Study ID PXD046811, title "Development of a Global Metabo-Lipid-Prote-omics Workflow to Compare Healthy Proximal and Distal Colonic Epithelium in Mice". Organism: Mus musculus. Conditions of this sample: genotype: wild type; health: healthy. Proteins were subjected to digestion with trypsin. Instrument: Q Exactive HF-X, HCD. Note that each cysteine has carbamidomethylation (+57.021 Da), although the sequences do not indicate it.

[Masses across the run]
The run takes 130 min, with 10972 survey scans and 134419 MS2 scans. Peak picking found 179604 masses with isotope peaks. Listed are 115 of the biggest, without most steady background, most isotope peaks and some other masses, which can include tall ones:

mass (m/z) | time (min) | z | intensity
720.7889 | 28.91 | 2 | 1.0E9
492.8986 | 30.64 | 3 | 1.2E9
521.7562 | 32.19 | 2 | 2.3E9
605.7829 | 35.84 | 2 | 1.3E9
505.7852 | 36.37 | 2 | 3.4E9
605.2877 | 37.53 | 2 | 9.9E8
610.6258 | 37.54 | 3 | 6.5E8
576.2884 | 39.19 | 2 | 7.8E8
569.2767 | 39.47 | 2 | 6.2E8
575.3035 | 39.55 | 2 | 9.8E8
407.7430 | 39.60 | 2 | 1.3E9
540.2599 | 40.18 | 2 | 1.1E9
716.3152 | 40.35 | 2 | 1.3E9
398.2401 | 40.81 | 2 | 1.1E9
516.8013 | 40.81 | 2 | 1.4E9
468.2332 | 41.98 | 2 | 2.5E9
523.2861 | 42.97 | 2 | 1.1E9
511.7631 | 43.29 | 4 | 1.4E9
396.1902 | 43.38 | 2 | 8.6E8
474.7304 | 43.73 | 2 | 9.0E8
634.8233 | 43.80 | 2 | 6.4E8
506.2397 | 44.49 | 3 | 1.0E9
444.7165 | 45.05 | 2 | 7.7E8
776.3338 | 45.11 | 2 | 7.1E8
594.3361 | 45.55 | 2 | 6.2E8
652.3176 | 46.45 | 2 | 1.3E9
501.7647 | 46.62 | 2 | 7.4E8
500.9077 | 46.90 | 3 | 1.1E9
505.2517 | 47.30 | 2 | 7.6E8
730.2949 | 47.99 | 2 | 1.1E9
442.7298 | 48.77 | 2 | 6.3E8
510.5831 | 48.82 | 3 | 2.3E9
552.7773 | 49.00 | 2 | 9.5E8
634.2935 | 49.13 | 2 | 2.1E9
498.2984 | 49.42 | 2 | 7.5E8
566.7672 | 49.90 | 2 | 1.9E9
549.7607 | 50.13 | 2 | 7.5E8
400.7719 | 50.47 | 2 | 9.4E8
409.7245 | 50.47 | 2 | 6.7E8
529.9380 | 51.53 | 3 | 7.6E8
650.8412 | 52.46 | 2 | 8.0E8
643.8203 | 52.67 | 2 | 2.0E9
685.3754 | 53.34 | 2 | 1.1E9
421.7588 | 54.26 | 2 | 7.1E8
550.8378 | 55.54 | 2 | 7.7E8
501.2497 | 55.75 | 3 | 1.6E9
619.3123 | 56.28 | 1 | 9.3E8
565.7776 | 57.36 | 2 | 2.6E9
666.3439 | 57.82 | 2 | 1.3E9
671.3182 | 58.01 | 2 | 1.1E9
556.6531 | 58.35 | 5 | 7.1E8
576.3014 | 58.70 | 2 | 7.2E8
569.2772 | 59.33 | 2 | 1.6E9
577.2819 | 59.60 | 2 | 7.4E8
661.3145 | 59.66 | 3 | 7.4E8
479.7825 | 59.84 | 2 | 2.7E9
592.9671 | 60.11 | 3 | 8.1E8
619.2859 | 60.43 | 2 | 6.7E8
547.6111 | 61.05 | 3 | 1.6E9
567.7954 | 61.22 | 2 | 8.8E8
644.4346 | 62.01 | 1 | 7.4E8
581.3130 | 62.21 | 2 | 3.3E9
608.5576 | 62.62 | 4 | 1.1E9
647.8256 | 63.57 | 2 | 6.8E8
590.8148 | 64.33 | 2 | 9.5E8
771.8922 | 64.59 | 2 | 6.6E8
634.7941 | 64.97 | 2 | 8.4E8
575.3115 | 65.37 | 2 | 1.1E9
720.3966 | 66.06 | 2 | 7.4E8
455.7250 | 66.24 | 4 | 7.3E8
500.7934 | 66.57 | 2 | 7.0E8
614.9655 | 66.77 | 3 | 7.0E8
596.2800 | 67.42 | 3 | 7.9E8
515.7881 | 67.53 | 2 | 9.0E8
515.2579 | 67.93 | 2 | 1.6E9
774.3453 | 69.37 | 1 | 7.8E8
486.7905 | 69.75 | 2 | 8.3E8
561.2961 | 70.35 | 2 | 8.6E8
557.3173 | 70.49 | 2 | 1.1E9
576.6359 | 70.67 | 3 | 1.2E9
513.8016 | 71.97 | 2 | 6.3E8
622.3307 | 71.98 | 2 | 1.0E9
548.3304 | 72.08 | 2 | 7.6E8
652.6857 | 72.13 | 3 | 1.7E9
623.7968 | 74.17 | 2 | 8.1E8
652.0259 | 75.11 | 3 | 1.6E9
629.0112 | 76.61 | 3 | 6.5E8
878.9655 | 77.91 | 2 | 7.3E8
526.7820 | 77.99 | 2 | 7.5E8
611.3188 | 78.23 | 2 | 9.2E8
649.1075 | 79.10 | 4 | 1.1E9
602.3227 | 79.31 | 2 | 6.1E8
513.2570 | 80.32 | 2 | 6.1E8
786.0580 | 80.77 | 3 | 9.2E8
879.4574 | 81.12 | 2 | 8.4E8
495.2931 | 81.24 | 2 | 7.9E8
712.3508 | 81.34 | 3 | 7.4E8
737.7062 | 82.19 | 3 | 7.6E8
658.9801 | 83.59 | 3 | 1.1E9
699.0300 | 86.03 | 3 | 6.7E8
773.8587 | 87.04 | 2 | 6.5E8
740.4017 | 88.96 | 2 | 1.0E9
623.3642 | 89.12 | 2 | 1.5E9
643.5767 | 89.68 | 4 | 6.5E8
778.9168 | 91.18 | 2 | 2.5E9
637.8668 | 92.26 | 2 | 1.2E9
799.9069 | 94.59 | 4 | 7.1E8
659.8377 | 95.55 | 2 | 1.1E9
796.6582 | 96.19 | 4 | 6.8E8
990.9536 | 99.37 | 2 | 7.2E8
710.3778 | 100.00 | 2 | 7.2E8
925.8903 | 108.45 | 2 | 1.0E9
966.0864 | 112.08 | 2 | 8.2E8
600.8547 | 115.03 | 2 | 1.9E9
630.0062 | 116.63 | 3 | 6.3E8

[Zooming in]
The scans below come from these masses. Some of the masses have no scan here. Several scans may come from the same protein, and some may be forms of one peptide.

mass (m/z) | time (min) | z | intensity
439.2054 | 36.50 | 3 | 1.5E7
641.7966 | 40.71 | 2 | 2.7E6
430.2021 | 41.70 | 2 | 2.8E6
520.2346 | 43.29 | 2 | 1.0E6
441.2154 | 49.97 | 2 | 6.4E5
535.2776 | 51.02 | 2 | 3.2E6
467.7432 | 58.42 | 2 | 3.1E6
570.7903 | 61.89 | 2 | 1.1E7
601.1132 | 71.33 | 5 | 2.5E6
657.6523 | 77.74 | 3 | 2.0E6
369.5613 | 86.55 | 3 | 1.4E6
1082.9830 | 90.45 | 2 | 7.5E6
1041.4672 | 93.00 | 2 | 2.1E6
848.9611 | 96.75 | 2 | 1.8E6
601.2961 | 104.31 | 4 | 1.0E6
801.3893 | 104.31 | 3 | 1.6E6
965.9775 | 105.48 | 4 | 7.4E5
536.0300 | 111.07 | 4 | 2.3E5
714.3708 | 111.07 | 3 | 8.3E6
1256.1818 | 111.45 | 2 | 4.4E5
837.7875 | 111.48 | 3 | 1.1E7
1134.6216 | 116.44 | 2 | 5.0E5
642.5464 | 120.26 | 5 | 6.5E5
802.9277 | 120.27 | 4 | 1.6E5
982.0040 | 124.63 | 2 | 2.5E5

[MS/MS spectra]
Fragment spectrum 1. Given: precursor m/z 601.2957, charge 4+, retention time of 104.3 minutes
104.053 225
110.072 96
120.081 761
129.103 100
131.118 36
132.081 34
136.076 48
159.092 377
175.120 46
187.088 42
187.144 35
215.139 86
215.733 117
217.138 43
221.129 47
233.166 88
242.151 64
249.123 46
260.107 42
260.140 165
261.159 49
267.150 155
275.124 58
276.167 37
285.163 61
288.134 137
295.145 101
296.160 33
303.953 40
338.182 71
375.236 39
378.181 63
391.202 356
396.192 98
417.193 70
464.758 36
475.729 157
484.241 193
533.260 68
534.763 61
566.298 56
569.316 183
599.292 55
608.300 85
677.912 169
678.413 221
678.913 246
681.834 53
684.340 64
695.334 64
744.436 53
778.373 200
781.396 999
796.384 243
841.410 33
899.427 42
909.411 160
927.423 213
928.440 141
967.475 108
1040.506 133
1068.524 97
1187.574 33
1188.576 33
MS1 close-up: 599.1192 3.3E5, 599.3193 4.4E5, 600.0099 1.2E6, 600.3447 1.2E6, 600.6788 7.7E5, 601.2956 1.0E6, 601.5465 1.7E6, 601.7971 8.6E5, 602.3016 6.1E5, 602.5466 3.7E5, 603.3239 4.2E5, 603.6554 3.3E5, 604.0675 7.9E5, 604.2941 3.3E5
Annotated peaks: imm(M) at 104.053; imm(H) at 110.072; imm(F) at 120.081; imm(W) at 159.092; y1 at 175.120; internal FT-28 at 221.129; internal LF-28 at 233.166; internal FT at 249.123; internal TW-28 at 260.140; internal LF at 261.159; internal FF-28 at 267.150; y2 at 276.167; y5^2 at 285.163; internal TW at 288.134; internal FF at 295.145; b3 at 338.182; y3 at 375.236; internal FFT-18 at 378.181; y7^2 at 391.202; internal FFT at 396.192; y8-17^2 at 475.729; y8^2 at 484.241; y9^2 at 534.763; b5 at 566.298; y5 at 569.316; y10-18^2 at 599.292; y10^2 at 608.300; y11^2 at 681.834; y6 at 684.340; b6 at 695.334; b7-18 at 778.373; y7 at 781.396; b7 at 796.384; a8 at 899.427; b8-18 at 909.411; b8 at 927.423; y8 at 967.475; b9 at 1040.506; y9 at 1068.524; b10 at 1187.574; b10 iso1 at 1188.576
Leading candidate: TVHLDETMLFFTWPDGHVTR
Probability correct: 99%

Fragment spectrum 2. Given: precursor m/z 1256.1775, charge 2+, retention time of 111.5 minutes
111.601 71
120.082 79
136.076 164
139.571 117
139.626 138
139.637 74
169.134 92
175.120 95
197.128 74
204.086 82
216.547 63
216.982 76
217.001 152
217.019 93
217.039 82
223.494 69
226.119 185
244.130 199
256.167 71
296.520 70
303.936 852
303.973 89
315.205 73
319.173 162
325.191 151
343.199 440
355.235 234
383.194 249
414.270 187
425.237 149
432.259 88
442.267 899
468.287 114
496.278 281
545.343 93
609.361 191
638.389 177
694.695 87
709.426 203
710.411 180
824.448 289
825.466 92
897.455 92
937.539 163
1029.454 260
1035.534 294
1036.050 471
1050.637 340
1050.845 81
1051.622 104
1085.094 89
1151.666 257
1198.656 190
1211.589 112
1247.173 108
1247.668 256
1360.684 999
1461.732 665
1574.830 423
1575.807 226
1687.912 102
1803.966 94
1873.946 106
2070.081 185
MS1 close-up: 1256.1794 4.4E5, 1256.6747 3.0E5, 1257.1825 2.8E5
Annotated peaks: imm(F) at 120.082; internal VP-28 at 169.134; y1 at 175.120; internal VP at 197.128; b2-18 at 226.119; b2 at 244.130; a3 at 315.205; y3 at 319.173; b3-18 at 325.191; b3 at 343.199; internal PVAD at 383.194; a4 at 414.270; b4-17 at 425.237; y4 at 432.259; b4 at 442.267; internal PVADI at 496.278; y5 at 545.343; internal PVADII at 609.361; b6 at 638.389; b7 at 709.426; b8 at 824.448; b9 at 937.539; y19^2 at 1035.534; b10 at 1050.637; y20^2 at 1085.094; b11 at 1151.666; y22^2 at 1198.656; precursor-18^2 at 1247.173; precursor-17^2 at 1247.668; y12 at 1360.684; y13 at 1461.732; y14 at 1574.830; y15 at 1687.912; y17 at 1873.946; y19 at 2070.081
Leading candidate: DKVVPVADIITPNQFEAELLSGR
Probability correct: 99%

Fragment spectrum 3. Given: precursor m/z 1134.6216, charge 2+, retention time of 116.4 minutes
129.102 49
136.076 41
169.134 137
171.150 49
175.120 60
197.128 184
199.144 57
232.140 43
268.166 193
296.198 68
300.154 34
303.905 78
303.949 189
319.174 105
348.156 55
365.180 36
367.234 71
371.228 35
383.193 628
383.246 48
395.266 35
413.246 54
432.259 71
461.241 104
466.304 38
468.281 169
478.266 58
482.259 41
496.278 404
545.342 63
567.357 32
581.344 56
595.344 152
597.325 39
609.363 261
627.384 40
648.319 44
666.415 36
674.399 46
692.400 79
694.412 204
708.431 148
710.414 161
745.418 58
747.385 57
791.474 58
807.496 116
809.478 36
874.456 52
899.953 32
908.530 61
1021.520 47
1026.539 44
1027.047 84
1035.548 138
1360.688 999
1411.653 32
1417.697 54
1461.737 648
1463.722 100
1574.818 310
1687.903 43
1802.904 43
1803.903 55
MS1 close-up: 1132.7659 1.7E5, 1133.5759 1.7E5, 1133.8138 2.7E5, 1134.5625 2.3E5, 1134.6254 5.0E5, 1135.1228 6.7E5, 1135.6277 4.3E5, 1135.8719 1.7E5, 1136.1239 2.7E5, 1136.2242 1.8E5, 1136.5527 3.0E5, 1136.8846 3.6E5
Compared with scan 2, the neutral mass is about 243.11 Da lighter. Shared peaks include scan 2's y3, y4, y5, y12, y13, y14, y15 and y19^2. Shifted by that mass: that scan's b7 to 466.304 (b5 here), b9 to 694.412 (b7 here).
Annotated peaks: internal VP-28 at 169.134; a2 at 171.150; y1 at 175.120; internal VP at 197.128; b2 at 199.144; y2 at 232.140; internal PVA at 268.166; b3 at 296.198; internal ADI at 300.154; y3 at 319.174; internal FEA at 348.156; internal VPVA at 367.234; internal LLSG at 371.228; internal PVAD at 383.193; b4 at 395.266; y4 at 432.259; b5 at 466.304; internal PVADI at 496.278; y5 at 545.342; internal PVADII at 609.363; a7 at 666.415; b7 at 694.412; y7 at 745.418; b8 at 807.496; y8 at 874.456; y9 at 1021.520; y19-18^2 at 1026.539; y19-17^2 at 1027.047; y19^2 at 1035.548; y12 at 1360.688; y13 at 1461.737; y14 at 1574.818; y15 at 1687.903; y16 at 1802.904; y16 iso1 at 1803.903
Leading candidate: VVPVADIITPNQFEAELLSGR
Probability correct: 99%

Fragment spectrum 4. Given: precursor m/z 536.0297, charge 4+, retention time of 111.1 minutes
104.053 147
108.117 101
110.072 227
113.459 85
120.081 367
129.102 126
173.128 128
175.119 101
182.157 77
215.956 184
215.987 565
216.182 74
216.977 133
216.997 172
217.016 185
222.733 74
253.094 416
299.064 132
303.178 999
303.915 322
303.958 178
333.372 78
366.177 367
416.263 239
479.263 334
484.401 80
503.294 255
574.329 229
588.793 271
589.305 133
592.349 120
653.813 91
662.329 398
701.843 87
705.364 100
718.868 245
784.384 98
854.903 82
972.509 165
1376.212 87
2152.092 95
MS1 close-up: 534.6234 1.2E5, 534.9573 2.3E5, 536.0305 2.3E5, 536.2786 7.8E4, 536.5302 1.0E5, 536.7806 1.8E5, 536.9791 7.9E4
Annotated peaks: imm(M) at 104.053; imm(H) at 110.072; imm(F) at 120.081; y1 at 175.119; b2 at 253.094; y3 at 303.178; b3 at 366.177; y4 at 416.263; b4 at 479.263; y5 at 503.294; y6 at 574.329; b10^2 at 588.793; b5 at 592.349; b11-17^2 at 653.813; b11^2 at 662.329; y13^2 at 701.843; y7 at 705.364; b12^2 at 718.868; b13^2 at 784.384; b15-17^2 at 854.903
Leading candidate: DHILLFNDAHFLMASLGAR
Probability correct: 99%

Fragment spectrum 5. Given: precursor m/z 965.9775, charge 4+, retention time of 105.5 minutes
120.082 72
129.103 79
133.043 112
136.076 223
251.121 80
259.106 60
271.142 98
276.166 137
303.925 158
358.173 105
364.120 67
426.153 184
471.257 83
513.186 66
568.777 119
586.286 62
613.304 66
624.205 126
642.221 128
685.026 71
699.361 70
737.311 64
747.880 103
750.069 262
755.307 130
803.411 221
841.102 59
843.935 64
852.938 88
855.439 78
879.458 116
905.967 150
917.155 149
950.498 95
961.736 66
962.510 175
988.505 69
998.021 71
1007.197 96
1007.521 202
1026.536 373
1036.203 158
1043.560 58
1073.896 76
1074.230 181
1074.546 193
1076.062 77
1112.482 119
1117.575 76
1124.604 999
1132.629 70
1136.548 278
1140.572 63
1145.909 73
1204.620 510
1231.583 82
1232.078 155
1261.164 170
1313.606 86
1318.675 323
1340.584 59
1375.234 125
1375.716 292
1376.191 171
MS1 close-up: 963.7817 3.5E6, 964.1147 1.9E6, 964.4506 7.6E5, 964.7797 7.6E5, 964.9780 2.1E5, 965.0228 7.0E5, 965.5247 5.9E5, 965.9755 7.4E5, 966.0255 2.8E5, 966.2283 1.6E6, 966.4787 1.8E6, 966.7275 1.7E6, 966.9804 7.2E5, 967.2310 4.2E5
Annotated peaks: imm(F) at 120.082; imm(C(cam)) at 133.043; imm(Y) at 136.076; internal SGN at 259.106; internal GNV at 271.142; y2 at 276.166; internal SGNV at 358.173; b3 at 426.153; b4 at 513.186; b5-18 at 624.205; b5 at 642.221; y11^2 at 699.361; b6-18 at 737.311; y12^2 at 747.880; y20^3 at 750.069; b6 at 755.307; y21^3 at 803.411; y22^3 at 841.102; y14^2 at 855.439; y23^3 at 879.458; y15^2 at 905.967; y24^3 at 917.155; precursor-17^4 at 961.736; y16^2 at 962.510; y17^2 at 998.021; y27^3 at 1007.197; y18^2 at 1026.536; y28^3 at 1036.203; y29^3 at 1073.896; y29^3 iso1 at 1074.230; y19^2 at 1076.062; b10 at 1112.482; y20^2 at 1124.604; y31^3 at 1145.909; y21^2 at 1204.620; y22^2 at 1261.164; y23^2 at 1318.675; b12 at 1340.584; y24^2 at 1375.234
Leading candidate: M(ox)FMSELSGNVIDICPVGALTSKPYAFTARPWETR
Probability correct: 70%
Could also be: MFM(ox)SELSGNVIDICPVGALTSKPYAFTARPWETR [30%]
Same sequence; the site is what is uncertain.

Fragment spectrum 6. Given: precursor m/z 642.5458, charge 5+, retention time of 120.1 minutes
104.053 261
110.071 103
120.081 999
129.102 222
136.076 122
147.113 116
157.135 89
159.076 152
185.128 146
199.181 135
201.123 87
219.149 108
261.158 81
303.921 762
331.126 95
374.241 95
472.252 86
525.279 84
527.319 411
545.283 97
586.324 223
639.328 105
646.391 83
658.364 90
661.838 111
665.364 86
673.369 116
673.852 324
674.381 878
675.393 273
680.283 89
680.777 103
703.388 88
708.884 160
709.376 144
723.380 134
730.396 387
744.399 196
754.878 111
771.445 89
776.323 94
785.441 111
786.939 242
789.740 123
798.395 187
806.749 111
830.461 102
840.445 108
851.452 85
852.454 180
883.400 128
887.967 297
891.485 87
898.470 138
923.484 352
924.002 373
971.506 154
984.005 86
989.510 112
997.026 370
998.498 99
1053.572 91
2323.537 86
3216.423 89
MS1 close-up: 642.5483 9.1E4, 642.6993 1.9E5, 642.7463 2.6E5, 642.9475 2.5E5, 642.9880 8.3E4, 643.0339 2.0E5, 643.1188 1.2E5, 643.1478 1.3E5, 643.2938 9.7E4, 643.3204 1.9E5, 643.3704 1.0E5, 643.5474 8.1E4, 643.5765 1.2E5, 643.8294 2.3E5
Annotated peaks: imm(M) at 104.053; imm(H) at 110.071; imm(F) at 120.081; y1-18 at 129.102; y1 at 147.113; internal LA-28 at 157.135; internal GT at 159.076; internal LA at 185.128; internal LF at 261.158; internal GTGD at 331.126; y3 at 374.241; b5 at 527.319; y9^2 at 545.283; y5 at 586.324; a6 at 646.391; b13-18^2 at 673.369; y11^2 at 673.852; b6 at 674.381; b14-18^2 at 708.884; b14-17^2 at 709.376; y6 at 723.380; y12^2 at 730.396; b15-18^2 at 744.399; y13^2 at 786.939; y14^2 at 852.454; y15^2 at 887.967; y16^2 at 923.484; b10-17 at 971.506; y17^2 at 997.026; y18^2 at 1053.572
Leading candidate: KVEAVFVGTGDLFAAMLLAWTHKHPDNLK
Probability correct: 99%

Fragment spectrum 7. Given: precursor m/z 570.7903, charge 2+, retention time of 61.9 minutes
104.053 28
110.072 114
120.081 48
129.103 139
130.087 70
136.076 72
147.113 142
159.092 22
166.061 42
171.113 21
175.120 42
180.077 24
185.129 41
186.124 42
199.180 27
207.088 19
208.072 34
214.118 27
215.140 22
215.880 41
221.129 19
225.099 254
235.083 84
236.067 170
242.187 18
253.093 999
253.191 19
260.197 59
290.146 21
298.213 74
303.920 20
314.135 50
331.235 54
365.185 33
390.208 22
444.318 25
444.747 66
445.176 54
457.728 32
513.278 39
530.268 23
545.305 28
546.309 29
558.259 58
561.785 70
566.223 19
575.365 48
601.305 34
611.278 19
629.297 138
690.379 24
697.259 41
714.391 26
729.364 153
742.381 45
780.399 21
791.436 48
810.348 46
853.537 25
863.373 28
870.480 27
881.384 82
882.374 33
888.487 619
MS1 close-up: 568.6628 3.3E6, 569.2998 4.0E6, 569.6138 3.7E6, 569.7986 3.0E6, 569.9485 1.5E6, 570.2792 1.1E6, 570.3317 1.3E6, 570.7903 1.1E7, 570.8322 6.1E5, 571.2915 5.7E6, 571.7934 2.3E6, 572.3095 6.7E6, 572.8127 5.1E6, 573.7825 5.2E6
Annotated peaks: imm(M) at 104.053; imm(H) at 110.072; y1-18 at 129.103; y1-17 at 130.087; y1 at 147.113; internal LA at 185.129; a2 at 225.099; b2-18 at 235.083; y2-18 at 242.187; b2 at 253.093; y2 at 260.197; internal LAL at 298.213; internal PTD at 314.135; y3 at 331.235; y4 at 444.318; y8^2 at 444.747; internal PTDM at 445.176; y9^2 at 513.278; internal PTDML at 558.259; precursor-18^2 at 561.785; b5 at 566.223; y5 at 575.365; internal PTDMLA at 629.297; b6 at 697.259; y7 at 791.436; b7 at 810.348; b8-18 at 863.373; y8-18 at 870.480; b8 at 881.384; y8 at 888.487
Leading candidate: DHPTDMLALK
Probability correct: 99%

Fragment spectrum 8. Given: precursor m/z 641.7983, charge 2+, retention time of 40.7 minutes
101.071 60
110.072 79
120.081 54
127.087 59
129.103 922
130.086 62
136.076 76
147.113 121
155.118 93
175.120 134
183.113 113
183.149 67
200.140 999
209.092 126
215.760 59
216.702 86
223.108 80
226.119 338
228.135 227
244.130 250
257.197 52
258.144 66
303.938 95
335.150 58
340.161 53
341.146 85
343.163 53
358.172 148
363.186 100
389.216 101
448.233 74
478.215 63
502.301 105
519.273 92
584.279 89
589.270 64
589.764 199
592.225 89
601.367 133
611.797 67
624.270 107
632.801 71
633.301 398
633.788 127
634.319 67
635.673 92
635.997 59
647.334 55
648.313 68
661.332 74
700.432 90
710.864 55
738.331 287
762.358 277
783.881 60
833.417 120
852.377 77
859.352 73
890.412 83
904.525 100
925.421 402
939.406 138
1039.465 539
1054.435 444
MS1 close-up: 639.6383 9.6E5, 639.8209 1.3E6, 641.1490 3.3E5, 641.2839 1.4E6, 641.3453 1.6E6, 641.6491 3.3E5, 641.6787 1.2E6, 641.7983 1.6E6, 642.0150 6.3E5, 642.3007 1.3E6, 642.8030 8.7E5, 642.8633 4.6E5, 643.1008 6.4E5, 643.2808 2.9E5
Annotated peaks: imm(Y) at 136.076; y1 at 175.120; b2-18 at 226.119; b2 at 244.130; y2 at 335.150; b3-18 at 340.161; b3-17 at 341.146; b3 at 358.172; y3 at 448.233; y4 at 519.273; y9^2 at 584.279; y6 at 762.358; y7 at 925.421; y8 at 1039.465
Leading candidate: DKNYENALCR
Probability correct: 99%

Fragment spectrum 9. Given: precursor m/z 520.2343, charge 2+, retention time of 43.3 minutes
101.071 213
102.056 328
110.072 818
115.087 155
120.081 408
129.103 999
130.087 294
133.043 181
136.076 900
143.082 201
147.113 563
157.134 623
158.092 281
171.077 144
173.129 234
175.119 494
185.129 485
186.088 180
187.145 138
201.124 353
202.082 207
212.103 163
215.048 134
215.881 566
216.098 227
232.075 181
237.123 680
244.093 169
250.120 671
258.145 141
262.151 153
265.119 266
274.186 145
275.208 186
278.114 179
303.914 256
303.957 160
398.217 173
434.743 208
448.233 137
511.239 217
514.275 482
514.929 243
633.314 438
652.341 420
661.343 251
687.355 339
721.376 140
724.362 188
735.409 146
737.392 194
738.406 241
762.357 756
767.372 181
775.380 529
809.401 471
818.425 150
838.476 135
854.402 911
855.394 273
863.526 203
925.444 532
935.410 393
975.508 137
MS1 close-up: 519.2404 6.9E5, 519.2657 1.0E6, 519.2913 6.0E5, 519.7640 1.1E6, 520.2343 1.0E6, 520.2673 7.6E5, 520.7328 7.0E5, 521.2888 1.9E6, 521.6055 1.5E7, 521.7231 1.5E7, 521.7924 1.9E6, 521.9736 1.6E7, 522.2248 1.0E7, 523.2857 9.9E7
Relative to scan 8, this peptide measures about 243.13 Da lighter. The peaks in common include scan 8's y1, y3 and y6.
Annotated peaks: imm(E) at 102.056; imm(C(cam)) at 133.043; imm(Y) at 136.076; y1-17 at 158.092; y1 at 175.119; a2 at 250.120; b2 at 278.114; y3 at 448.233; y5 at 633.314; y6 at 762.357
Leading candidate: NYENALCR
Probability correct: 99%

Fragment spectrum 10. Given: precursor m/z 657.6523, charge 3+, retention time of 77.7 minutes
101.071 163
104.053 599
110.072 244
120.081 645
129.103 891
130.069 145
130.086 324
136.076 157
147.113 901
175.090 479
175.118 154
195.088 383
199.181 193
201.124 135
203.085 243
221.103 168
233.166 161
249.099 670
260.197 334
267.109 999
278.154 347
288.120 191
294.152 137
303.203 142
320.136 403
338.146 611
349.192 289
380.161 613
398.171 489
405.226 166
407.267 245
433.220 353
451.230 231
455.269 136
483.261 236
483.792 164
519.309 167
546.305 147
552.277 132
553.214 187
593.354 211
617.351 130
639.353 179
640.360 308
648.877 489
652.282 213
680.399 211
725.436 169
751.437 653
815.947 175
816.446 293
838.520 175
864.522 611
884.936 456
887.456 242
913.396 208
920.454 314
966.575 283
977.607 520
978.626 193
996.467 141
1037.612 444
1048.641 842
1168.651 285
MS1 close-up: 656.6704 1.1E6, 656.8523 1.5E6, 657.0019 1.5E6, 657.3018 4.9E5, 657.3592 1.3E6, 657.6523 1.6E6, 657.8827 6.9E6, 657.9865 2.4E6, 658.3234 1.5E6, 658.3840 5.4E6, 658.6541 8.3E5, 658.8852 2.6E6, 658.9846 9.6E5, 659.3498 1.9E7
Annotated peaks: imm(M) at 104.053; imm(F) at 120.081; y1-18 at 129.103; y1-17 at 130.086; y1 at 147.113; a2 at 175.090; b2 at 203.085; y6 at 552.277; y17^2 at 884.936; y18^2 at 920.454; y10 at 996.467
Leading candidate: MASSDLLEKTDLDSGGFGK
Probability correct: 90%
Further peaks fit a co-eluting peptide: EHALLAYTLGVK/2 at m/z 657.88, with b2 at 267.109; y3 at 303.203; b3 at 338.146; b4 at 451.230; y6 at 680.399; y7 at 751.437; y8 at 864.522; y9 at 977.607; y10 at 1048.641

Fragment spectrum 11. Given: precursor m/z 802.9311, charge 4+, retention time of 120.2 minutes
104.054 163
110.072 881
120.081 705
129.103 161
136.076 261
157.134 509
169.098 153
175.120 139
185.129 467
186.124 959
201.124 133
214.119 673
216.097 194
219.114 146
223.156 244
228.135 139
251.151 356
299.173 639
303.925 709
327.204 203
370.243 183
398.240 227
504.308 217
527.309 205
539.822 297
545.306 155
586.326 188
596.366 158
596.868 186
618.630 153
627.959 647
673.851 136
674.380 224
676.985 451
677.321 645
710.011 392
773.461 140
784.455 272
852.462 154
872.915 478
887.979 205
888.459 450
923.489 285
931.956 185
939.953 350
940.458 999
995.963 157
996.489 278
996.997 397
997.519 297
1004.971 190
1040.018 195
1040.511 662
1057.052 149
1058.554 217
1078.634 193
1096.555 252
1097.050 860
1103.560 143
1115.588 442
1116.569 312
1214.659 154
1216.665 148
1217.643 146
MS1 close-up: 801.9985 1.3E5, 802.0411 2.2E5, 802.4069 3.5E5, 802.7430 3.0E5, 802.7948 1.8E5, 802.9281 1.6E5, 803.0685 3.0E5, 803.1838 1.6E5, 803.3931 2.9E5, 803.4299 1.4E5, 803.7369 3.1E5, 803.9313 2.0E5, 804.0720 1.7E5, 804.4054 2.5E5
The same neutral mass as scan 6, in a different charge state and at about the same time. Shared peaks include scan 6's b5, b6, y5, y11^2, y14^2, y15^2 and y16^2.
Annotated peaks: imm(M) at 104.054; imm(H) at 110.072; imm(F) at 120.081; y1-18 at 129.103; b5 at 527.309; y5 at 586.326; y11^2 at 673.851; b6 at 674.380; b7 at 773.461; y14^2 at 852.462; y15^2 at 887.979; y16^2 at 923.489; b11 at 1103.560; b12 at 1216.665
Leading candidate: KVEAVFVGTGDLFAAMLLAWTHKHPDNLK
Probability correct: 90%
Further peaks fit a co-eluting peptide: GRLPQLSAAIALVGGISQQLQER/3 at m/z 802.46, with y1 at 175.120; y4 at 545.306; y7 at 888.459; y9 at 1058.554; b11 at 1078.634; y10 at 1115.588

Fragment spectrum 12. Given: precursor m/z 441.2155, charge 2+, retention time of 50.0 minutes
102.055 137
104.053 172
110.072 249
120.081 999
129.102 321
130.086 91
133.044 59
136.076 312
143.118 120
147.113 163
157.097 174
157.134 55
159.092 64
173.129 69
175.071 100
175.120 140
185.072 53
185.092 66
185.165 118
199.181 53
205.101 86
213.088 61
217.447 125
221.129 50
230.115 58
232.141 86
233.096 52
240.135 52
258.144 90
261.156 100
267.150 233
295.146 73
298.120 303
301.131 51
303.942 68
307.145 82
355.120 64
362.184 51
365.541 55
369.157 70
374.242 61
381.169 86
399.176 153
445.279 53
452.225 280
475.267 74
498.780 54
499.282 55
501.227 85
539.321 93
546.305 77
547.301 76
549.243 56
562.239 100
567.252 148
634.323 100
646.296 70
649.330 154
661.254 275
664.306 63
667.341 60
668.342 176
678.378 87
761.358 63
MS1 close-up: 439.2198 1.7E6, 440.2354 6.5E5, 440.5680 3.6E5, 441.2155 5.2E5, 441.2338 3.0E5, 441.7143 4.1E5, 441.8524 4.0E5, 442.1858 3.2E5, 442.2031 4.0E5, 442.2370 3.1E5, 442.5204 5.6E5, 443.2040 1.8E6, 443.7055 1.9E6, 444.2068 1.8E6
Annotated peaks: imm(E) at 102.055; imm(M) at 104.053; y1 at 175.120; a2 at 205.101; b2 at 233.096; y5 at 649.330
Leading candidate: TMLETMR
Probability correct: 75%

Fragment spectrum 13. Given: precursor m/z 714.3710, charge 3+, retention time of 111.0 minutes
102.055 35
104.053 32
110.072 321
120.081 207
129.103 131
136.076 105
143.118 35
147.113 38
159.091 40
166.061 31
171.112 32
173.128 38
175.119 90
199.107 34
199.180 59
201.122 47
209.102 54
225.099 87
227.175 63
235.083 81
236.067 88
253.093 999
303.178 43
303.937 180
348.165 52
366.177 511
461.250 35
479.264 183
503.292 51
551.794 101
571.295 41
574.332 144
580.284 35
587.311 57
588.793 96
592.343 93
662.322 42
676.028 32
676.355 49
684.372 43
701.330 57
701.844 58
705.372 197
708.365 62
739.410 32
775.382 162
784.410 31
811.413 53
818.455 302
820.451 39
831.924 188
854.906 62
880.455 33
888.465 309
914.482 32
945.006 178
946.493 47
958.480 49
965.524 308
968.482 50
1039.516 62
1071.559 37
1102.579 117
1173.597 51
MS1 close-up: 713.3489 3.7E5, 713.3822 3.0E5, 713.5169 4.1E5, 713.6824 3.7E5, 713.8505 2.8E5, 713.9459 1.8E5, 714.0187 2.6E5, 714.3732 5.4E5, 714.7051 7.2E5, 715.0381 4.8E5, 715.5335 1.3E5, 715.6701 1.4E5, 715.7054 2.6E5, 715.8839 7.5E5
The same neutral mass as scan 4, in a different charge state and at about the same time. Recurring here: that scan's b10^2, b11^2, y1, y3, y5, y6, y7 and y13^2.
Annotated peaks: imm(M) at 104.053; imm(H) at 110.072; imm(F) at 120.081; internal LG-28 at 143.118; internal LG at 171.112; internal SL-28 at 173.128; y1 at 175.119; internal IL-28 at 199.180; internal SL at 201.122; internal AH at 209.102; a2 at 225.099; internal IL at 227.175; b2-18 at 235.083; b2 at 253.093; y3 at 303.178; b3-18 at 348.165; b3 at 366.177; b4-18 at 461.250; b4 at 479.264; y5 at 503.292; y10^2 at 551.794; y6 at 574.332; b10-17^2 at 580.284; y11^2 at 587.311; b10^2 at 588.793; b5 at 592.343; b11^2 at 662.322; y18^3 at 676.028; y13^2 at 701.844; y7 at 705.372; precursor-18^3 at 708.365; b6 at 739.410; y14^2 at 775.382; y8 at 818.455; y15^2 at 831.924; b15-17^2 at 854.906; y16^2 at 888.465; y17^2 at 945.006; y9 at 965.524; b8 at 968.482; b9 at 1039.516; y10 at 1102.579
Leading candidate: DHILLFNDAHFLMASLGAR
Probability correct: 99%

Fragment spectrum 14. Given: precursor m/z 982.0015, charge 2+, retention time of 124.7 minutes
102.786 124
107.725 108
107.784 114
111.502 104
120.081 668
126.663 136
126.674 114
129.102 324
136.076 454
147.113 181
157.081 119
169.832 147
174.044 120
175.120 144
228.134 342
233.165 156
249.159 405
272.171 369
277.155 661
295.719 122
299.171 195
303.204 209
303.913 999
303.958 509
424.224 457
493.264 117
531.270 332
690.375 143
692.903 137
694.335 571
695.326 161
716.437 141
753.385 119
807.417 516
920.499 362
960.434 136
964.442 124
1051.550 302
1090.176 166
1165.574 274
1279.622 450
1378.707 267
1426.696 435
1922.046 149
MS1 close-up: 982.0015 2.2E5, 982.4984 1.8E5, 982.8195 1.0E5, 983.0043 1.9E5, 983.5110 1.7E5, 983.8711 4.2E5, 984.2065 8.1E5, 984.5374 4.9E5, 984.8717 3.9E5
Annotated peaks: imm(F) at 120.081; imm(Y) at 136.076; y1 at 175.120; a2 at 249.159; y2 at 272.171; b2 at 277.155; b3 at 424.224; y4 at 531.270; y5 at 694.335; y6 at 807.417; y7 at 920.499; y8 at 1051.550; y9 at 1165.574; y10 at 1279.622; y11 at 1426.696
Leading candidate: YLFLFNNMLLYCVPR
Probability correct: 99%

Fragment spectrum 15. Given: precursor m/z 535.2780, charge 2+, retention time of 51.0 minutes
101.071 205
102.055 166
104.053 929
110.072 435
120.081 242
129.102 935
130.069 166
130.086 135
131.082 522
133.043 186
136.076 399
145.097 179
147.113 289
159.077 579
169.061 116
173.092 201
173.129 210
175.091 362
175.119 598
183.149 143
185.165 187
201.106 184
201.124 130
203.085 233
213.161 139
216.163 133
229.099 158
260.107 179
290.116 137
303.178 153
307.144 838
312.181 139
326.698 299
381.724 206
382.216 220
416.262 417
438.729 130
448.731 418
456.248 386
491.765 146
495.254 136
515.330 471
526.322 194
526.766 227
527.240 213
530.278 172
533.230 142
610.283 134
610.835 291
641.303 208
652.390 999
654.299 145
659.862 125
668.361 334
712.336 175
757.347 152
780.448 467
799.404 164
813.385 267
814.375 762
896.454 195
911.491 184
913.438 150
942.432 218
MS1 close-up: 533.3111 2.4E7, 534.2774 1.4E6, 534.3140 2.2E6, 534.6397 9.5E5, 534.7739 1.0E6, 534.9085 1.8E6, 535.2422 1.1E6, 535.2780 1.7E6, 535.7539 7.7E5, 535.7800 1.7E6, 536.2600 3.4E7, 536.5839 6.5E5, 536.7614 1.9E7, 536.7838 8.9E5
Annotated peaks: imm(Q) at 101.071; imm(M) at 104.053; imm(H) at 110.072; a2 at 131.082; b2 at 159.077; y1 at 175.119; b3 at 290.116; y2 at 303.178; y5^2 at 326.698; y6-17^2 at 382.216; y3 at 416.262; y7^2 at 456.248; y8^2 at 491.765; y4 at 515.330; precursor-17^2 at 526.766; y5 at 652.390; b6 at 654.299; y6 at 780.448; y7 at 911.491
Leading candidate: SAMQHVLQR
Probability correct: 90%

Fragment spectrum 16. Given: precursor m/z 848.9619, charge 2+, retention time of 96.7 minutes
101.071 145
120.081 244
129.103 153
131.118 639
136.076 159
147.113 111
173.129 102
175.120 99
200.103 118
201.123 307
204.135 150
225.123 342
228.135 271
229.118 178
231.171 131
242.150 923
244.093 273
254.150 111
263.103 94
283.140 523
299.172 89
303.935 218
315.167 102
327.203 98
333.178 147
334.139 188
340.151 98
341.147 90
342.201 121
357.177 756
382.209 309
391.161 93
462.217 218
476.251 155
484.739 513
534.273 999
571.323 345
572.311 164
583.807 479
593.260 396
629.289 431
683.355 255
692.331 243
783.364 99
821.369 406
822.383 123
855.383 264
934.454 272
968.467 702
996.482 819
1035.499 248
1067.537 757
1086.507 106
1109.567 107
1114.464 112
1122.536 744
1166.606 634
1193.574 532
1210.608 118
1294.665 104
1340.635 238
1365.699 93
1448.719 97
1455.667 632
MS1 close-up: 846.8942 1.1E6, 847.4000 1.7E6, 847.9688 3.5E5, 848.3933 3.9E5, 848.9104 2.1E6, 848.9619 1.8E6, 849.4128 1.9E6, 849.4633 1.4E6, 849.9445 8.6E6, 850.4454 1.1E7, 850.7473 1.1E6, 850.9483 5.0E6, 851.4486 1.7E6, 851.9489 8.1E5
Annotated peaks: imm(Q) at 101.071; y2 at 231.171; internal VQA at 299.172; internal VVQ at 327.203; internal EIV at 342.201; b8^2 at 484.739; b9^2 at 534.273; b10^2 at 583.807; b5 at 629.289; b12^2 at 683.355; b7 at 855.383; b8 at 968.467; b9 at 1067.537; b10 at 1166.606; b11 at 1294.665; b12 at 1365.699
Leading candidate: RDIEDPEIVVQATVL
Probability correct: 99%

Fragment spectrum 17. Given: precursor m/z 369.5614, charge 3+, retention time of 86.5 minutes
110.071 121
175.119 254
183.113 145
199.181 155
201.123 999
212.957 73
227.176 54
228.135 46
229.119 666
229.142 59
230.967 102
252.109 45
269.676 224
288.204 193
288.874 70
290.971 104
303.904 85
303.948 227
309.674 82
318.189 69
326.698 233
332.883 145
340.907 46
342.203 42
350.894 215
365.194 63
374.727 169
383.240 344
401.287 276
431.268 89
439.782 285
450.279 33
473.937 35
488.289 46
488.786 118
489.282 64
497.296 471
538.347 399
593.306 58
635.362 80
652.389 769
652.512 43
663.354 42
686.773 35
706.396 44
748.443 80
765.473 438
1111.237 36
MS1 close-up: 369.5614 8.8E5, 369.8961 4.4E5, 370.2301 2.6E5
Annotated peaks: imm(H) at 110.071; y1 at 175.119; internal LL-28 at 199.181; a2 at 201.123; internal LL at 227.176; internal LN at 228.135; b2 at 229.119; internal NH at 252.109; y4^2 at 269.676; y2 at 288.204; y5-17^2 at 318.189; y5^2 at 326.698; b3 at 342.203; internal LNH at 365.194; y6-17^2 at 374.727; y6^2 at 383.240; y3 at 401.287; y7-17^2 at 431.268; y7^2 at 439.782; y8-18^2 at 488.289; y8-17^2 at 488.786; y8^2 at 497.296; y4 at 538.347; y5-17 at 635.362; y5 at 652.389; y6-17 at 748.443; y6 at 765.473
Leading candidate: IDLLNHLIR
Probability correct: 99%

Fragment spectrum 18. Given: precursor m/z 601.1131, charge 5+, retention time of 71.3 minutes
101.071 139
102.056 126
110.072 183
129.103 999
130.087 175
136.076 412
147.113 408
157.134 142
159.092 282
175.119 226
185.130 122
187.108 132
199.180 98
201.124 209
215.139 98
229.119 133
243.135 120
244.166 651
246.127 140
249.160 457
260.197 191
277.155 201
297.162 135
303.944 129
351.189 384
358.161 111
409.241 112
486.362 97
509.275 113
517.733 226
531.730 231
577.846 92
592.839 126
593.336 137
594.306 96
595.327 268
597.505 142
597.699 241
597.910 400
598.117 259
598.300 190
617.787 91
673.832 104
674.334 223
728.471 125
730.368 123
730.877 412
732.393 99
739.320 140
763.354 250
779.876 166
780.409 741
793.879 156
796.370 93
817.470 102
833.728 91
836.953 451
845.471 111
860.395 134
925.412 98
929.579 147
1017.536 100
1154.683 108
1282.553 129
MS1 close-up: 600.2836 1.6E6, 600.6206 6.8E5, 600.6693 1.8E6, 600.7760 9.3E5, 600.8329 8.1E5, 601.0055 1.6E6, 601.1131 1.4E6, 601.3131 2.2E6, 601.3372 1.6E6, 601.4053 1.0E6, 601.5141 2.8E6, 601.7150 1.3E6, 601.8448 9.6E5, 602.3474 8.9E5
Annotated peaks: imm(Q) at 101.071; imm(E) at 102.056; imm(H) at 110.072; y1-18 at 129.103; y1-17 at 130.087; y1 at 147.113; imm(W) at 159.092; y2 at 260.197; b5^2 at 297.162; b3 at 351.189; internal IED at 358.161; y4 at 486.362; b9^2 at 531.730; y10^2 at 577.846; precursor-18^5 at 597.505; precursor-17^5 at 597.699; y6 at 728.471; b12^2 at 739.320; b14^2 at 860.395; b8 at 925.412; y10 at 1154.683
Leading candidate: RGHIEDCGHWTQIEKPTEVNQILIK
Probability correct: 90%

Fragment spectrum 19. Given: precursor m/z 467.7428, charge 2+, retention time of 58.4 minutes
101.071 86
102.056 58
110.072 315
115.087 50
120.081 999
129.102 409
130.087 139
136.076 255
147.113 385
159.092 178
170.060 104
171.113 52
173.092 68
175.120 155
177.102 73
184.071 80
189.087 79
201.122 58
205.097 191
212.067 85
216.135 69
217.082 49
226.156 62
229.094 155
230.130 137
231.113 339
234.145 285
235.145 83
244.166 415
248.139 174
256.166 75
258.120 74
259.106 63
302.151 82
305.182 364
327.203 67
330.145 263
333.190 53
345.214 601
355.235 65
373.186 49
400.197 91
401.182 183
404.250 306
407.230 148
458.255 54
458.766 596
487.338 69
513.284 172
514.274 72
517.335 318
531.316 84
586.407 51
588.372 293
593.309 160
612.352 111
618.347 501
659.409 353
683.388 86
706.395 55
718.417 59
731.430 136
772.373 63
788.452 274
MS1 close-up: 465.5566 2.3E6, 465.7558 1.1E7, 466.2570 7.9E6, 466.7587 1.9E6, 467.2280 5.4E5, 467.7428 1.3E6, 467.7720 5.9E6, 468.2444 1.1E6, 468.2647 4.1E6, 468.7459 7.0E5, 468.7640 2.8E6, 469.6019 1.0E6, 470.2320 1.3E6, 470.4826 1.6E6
Annotated peaks: y1-18 at 129.102; y1-17 at 130.087; imm(Y) at 136.076; y1 at 147.113; imm(W) at 159.092; b2-17 at 212.067; y2-18 at 226.156; b2 at 229.094; y2 at 244.166; y3 at 407.230; y4 at 593.309; y5 at 706.395
Leading candidate: NNIWYPK
Probability correct: 99%
Further peaks fit a co-eluting peptide: FGISSVPTK/2 at m/z 468.26, with b2 at 205.097; y3 at 345.214; y5 at 531.316; y6 at 618.347; y7 at 731.430; y8 at 788.452

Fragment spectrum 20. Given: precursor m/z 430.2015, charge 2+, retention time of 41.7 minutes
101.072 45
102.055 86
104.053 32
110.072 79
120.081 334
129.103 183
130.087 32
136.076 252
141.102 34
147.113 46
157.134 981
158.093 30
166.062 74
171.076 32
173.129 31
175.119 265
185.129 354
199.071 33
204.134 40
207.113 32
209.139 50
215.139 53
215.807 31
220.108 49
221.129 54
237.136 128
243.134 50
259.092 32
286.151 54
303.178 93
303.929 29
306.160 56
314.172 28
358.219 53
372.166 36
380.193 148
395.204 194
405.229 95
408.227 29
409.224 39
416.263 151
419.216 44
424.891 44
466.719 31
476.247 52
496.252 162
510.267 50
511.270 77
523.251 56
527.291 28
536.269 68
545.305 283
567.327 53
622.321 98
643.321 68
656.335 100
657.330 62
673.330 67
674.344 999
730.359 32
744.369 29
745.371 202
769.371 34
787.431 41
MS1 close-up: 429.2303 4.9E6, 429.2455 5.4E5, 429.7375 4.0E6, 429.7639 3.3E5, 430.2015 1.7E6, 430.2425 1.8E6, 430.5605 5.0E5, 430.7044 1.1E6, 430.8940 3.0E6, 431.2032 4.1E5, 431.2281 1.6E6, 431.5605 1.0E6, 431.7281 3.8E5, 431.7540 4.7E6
Annotated peaks: a1 at 102.055; imm(F) at 120.081; imm(Y) at 136.076; y1-17 at 158.093; y1 at 175.119; b2-18 at 199.071; y3 at 395.204; y4 at 496.252; y5 at 643.321; y6 at 730.359
Leading candidate: ESFTGYR
Probability correct: 99%

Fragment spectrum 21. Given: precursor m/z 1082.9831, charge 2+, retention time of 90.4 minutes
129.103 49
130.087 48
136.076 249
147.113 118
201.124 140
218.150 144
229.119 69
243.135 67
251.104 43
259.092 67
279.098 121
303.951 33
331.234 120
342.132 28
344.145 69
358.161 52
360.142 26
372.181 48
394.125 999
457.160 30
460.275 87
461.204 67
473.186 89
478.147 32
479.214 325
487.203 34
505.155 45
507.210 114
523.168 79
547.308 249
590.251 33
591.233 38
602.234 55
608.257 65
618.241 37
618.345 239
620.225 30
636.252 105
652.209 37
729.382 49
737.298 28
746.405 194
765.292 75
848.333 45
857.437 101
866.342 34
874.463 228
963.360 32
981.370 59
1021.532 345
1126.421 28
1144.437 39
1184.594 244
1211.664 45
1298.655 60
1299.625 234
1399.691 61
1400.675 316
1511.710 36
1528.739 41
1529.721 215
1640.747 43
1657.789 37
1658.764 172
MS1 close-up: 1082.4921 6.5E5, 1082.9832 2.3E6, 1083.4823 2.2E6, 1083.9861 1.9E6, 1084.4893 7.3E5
Annotated peaks: y1-18 at 129.103; y1-17 at 130.087; imm(Y) at 136.076; y1 at 147.113; y2-17 at 201.124; y2 at 218.150; internal DI at 229.119; internal IE at 243.135; a2 at 251.104; internal EE at 259.092; b2 at 279.098; y3 at 331.234; internal EET-18 at 342.132; internal DDI at 344.145; internal DIE at 358.161; internal EET at 360.142; b3 at 394.125; y4 at 460.275; internal DDIE at 473.186; a4 at 479.214; internal DIEE at 487.203; b4 at 507.210; y5 at 547.308; a5 at 608.257; b5-18 at 618.241; y6 at 618.345; b5 at 636.252; y7-17 at 729.382; a6 at 737.298; y7 at 746.405; b6 at 765.292; b7-18 at 848.333; y8-17 at 857.437; b7 at 866.342; y8 at 874.463; b8-18 at 963.360; b8 at 981.370; y9 at 1021.532; b9-18 at 1126.421; b9 at 1144.437; y10 at 1184.594; y11 at 1299.625; y12 at 1400.675; y13-18 at 1511.710; y13 at 1529.721; y14-18 at 1640.747; y14 at 1658.764
Leading candidate: YDDIEETN(deam)YFQQASELAK
Probability correct: 99%

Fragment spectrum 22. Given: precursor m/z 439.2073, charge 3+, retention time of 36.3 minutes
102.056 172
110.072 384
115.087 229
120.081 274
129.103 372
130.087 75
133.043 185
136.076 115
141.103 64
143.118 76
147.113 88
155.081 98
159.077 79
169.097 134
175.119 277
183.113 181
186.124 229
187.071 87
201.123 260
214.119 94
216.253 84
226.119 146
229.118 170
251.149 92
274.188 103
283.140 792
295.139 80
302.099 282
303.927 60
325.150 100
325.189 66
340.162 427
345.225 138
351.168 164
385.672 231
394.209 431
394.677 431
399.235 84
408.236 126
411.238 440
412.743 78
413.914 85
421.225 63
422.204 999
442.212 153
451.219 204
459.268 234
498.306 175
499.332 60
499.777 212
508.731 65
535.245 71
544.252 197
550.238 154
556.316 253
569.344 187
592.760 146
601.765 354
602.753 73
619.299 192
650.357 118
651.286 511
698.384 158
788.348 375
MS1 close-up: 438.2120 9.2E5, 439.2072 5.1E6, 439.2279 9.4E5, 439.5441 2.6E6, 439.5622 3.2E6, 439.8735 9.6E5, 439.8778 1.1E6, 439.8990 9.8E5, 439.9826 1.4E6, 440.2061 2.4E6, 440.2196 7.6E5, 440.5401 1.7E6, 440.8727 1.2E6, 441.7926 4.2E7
Annotated peaks: imm(H) at 110.072; imm(C(cam)) at 133.043; y1 at 175.119; a2 at 201.123; b2 at 229.118; internal DAD at 302.099; y6-18^2 at 385.672; y6^2 at 394.677; y7-18^2 at 442.212; y7^2 at 451.219; y8^2 at 508.731; y9-18^2 at 535.245; y9^2 at 544.252; y4 at 550.238; y10-18^2 at 592.760; y10^2 at 601.765; y5 at 651.286; y6 at 788.348
Leading candidate: LDADIHTNTCR
Probability correct: 99%
Further peaks fit a co-eluting peptide: ERIVAECNAVR/3 at m/z 439.56, with y2 at 274.188; y3 at 345.225; b3 at 399.235; y4 at 459.268; b4 at 498.306; b5 at 569.344; y5 at 619.299; b6 at 698.384

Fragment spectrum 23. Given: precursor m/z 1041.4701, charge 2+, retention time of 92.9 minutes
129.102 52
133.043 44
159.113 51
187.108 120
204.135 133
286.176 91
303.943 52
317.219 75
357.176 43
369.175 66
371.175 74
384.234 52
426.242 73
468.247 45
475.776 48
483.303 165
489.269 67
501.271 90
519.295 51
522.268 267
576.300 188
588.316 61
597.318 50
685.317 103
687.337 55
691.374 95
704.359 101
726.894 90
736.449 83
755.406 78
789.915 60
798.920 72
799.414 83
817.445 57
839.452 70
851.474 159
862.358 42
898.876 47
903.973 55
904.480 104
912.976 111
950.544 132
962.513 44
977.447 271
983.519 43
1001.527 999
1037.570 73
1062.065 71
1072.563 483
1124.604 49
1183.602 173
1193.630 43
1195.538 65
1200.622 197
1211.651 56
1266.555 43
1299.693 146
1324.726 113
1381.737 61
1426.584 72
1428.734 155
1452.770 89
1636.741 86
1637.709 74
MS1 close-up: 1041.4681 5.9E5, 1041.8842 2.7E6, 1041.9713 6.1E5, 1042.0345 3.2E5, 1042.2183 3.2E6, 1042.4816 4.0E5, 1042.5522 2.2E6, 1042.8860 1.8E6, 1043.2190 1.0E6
Annotated peaks: imm(C(cam)) at 133.043; a2 at 159.113; b2 at 187.108; b3 at 286.176; y4 at 522.268; y15^2 at 898.876; y8 at 977.447; y10 at 1195.538; y11 at 1266.555; y12 at 1426.584; y14 at 1636.741
Leading candidate: SVVCPICASMPWGDPSYR
Probability correct: 90%

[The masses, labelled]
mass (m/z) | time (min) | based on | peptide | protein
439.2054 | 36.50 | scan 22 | LDADIHTNTCR | Eefsec
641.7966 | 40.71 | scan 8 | DKNYENALCR | Cox19
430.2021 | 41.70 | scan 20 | ESFTGYR | Tmlhe
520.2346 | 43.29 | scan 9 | NYENALCR | Cox19
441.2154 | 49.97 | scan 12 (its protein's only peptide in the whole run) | TMLETMR (uncertain) | Secisbp2, if the peptide is right (rests on one peptide)
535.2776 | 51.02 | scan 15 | SAMQHVLQR | Pdxk
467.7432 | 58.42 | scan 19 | NNIWYPK | P2rx4
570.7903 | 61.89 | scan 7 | DHPTDMLALK | Ttc38
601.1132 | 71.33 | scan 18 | RGHIEDCGHWTQIEKPTEVNQILIK | Ephx2
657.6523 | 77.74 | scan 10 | MASSDLLEKTDLDSGGFGK | Ripk1
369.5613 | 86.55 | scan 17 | IDLLNHLIR | Ripk1
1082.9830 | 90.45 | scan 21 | YDDIEETN(deam)YFQQASELAK | Ndufs1
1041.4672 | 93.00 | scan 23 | SVVCPICASMPWGDPSYR | Rnf114
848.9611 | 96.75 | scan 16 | RDIEDPEIVVQATVL | Pdxk
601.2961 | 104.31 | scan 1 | TVHLDETMLFFTWPDGHVTR | Tmlhe
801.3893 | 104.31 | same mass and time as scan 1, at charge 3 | TVHLDETMLFFTWPDGHVTR | Tmlhe
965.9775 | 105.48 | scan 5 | M(ox)FMSELSGNVIDICPVGALTSKPYAFTARPWETR (site uncertain) | Ndufs1
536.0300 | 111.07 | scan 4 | DHILLFNDAHFLMASLGAR | Ttc38
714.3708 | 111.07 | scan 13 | DHILLFNDAHFLMASLGAR | Ttc38
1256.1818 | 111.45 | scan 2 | DKVVPVADIITPNQFEAELLSGR | Pdxk
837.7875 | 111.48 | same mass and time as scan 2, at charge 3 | DKVVPVADIITPNQFEAELLSGR | Pdxk
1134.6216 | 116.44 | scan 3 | VVPVADIITPNQFEAELLSGR | Pdxk
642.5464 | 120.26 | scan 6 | KVEAVFVGTGDLFAAMLLAWTHKHPDNLK | Pdxk
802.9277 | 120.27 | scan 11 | KVEAVFVGTGDLFAAMLLAWTHKHPDNLK | Pdxk
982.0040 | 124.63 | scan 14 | YLFLFNNMLLYCVPR | Fgd4

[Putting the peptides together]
- Scans 1 and 20: 2 peptides of Trimethyllysine dioxygenase, mitochondrial (Tmlhe, Q91ZE0). These scans cover residues 108-127 and 392-398 of its 421 residues.
- Scans 2, 3, 6, 11, 15 and 16: 5 peptides of Pyridoxal kinase (Pdxk, Q8K183). These scans cover residues 138-160, 225-253, 261-269 and 298-312 of its 312 residues.
- Scans 4, 7 and 13: 2 peptides of Tetratricopeptide repeat protein 38 (Ttc38, A3KMP2). These scans cover residues 133-142 and 322-340 of its 465 residues.
- Scans 5 and 21: 2 peptides of NADH-ubiquinone oxidoreductase 75 kDa subunit, mitochondrial (Ndufs1, Q91VD9). These scans cover residues 213-246 and 656-673 of its 727 residues.
- Scans 8 and 9: 2 peptides of Cytochrome c oxidase assembly protein COX19 (Cox19, Q8K0C8). These scans cover residues 43-52 of its 92 residues.
- Scans 10 and 17: 2 peptides of Receptor-interacting serine/threonine-protein kinase 1 (Ripk1, Q60855). These scans cover residues 12-30 and 644-652 of its 656 residues.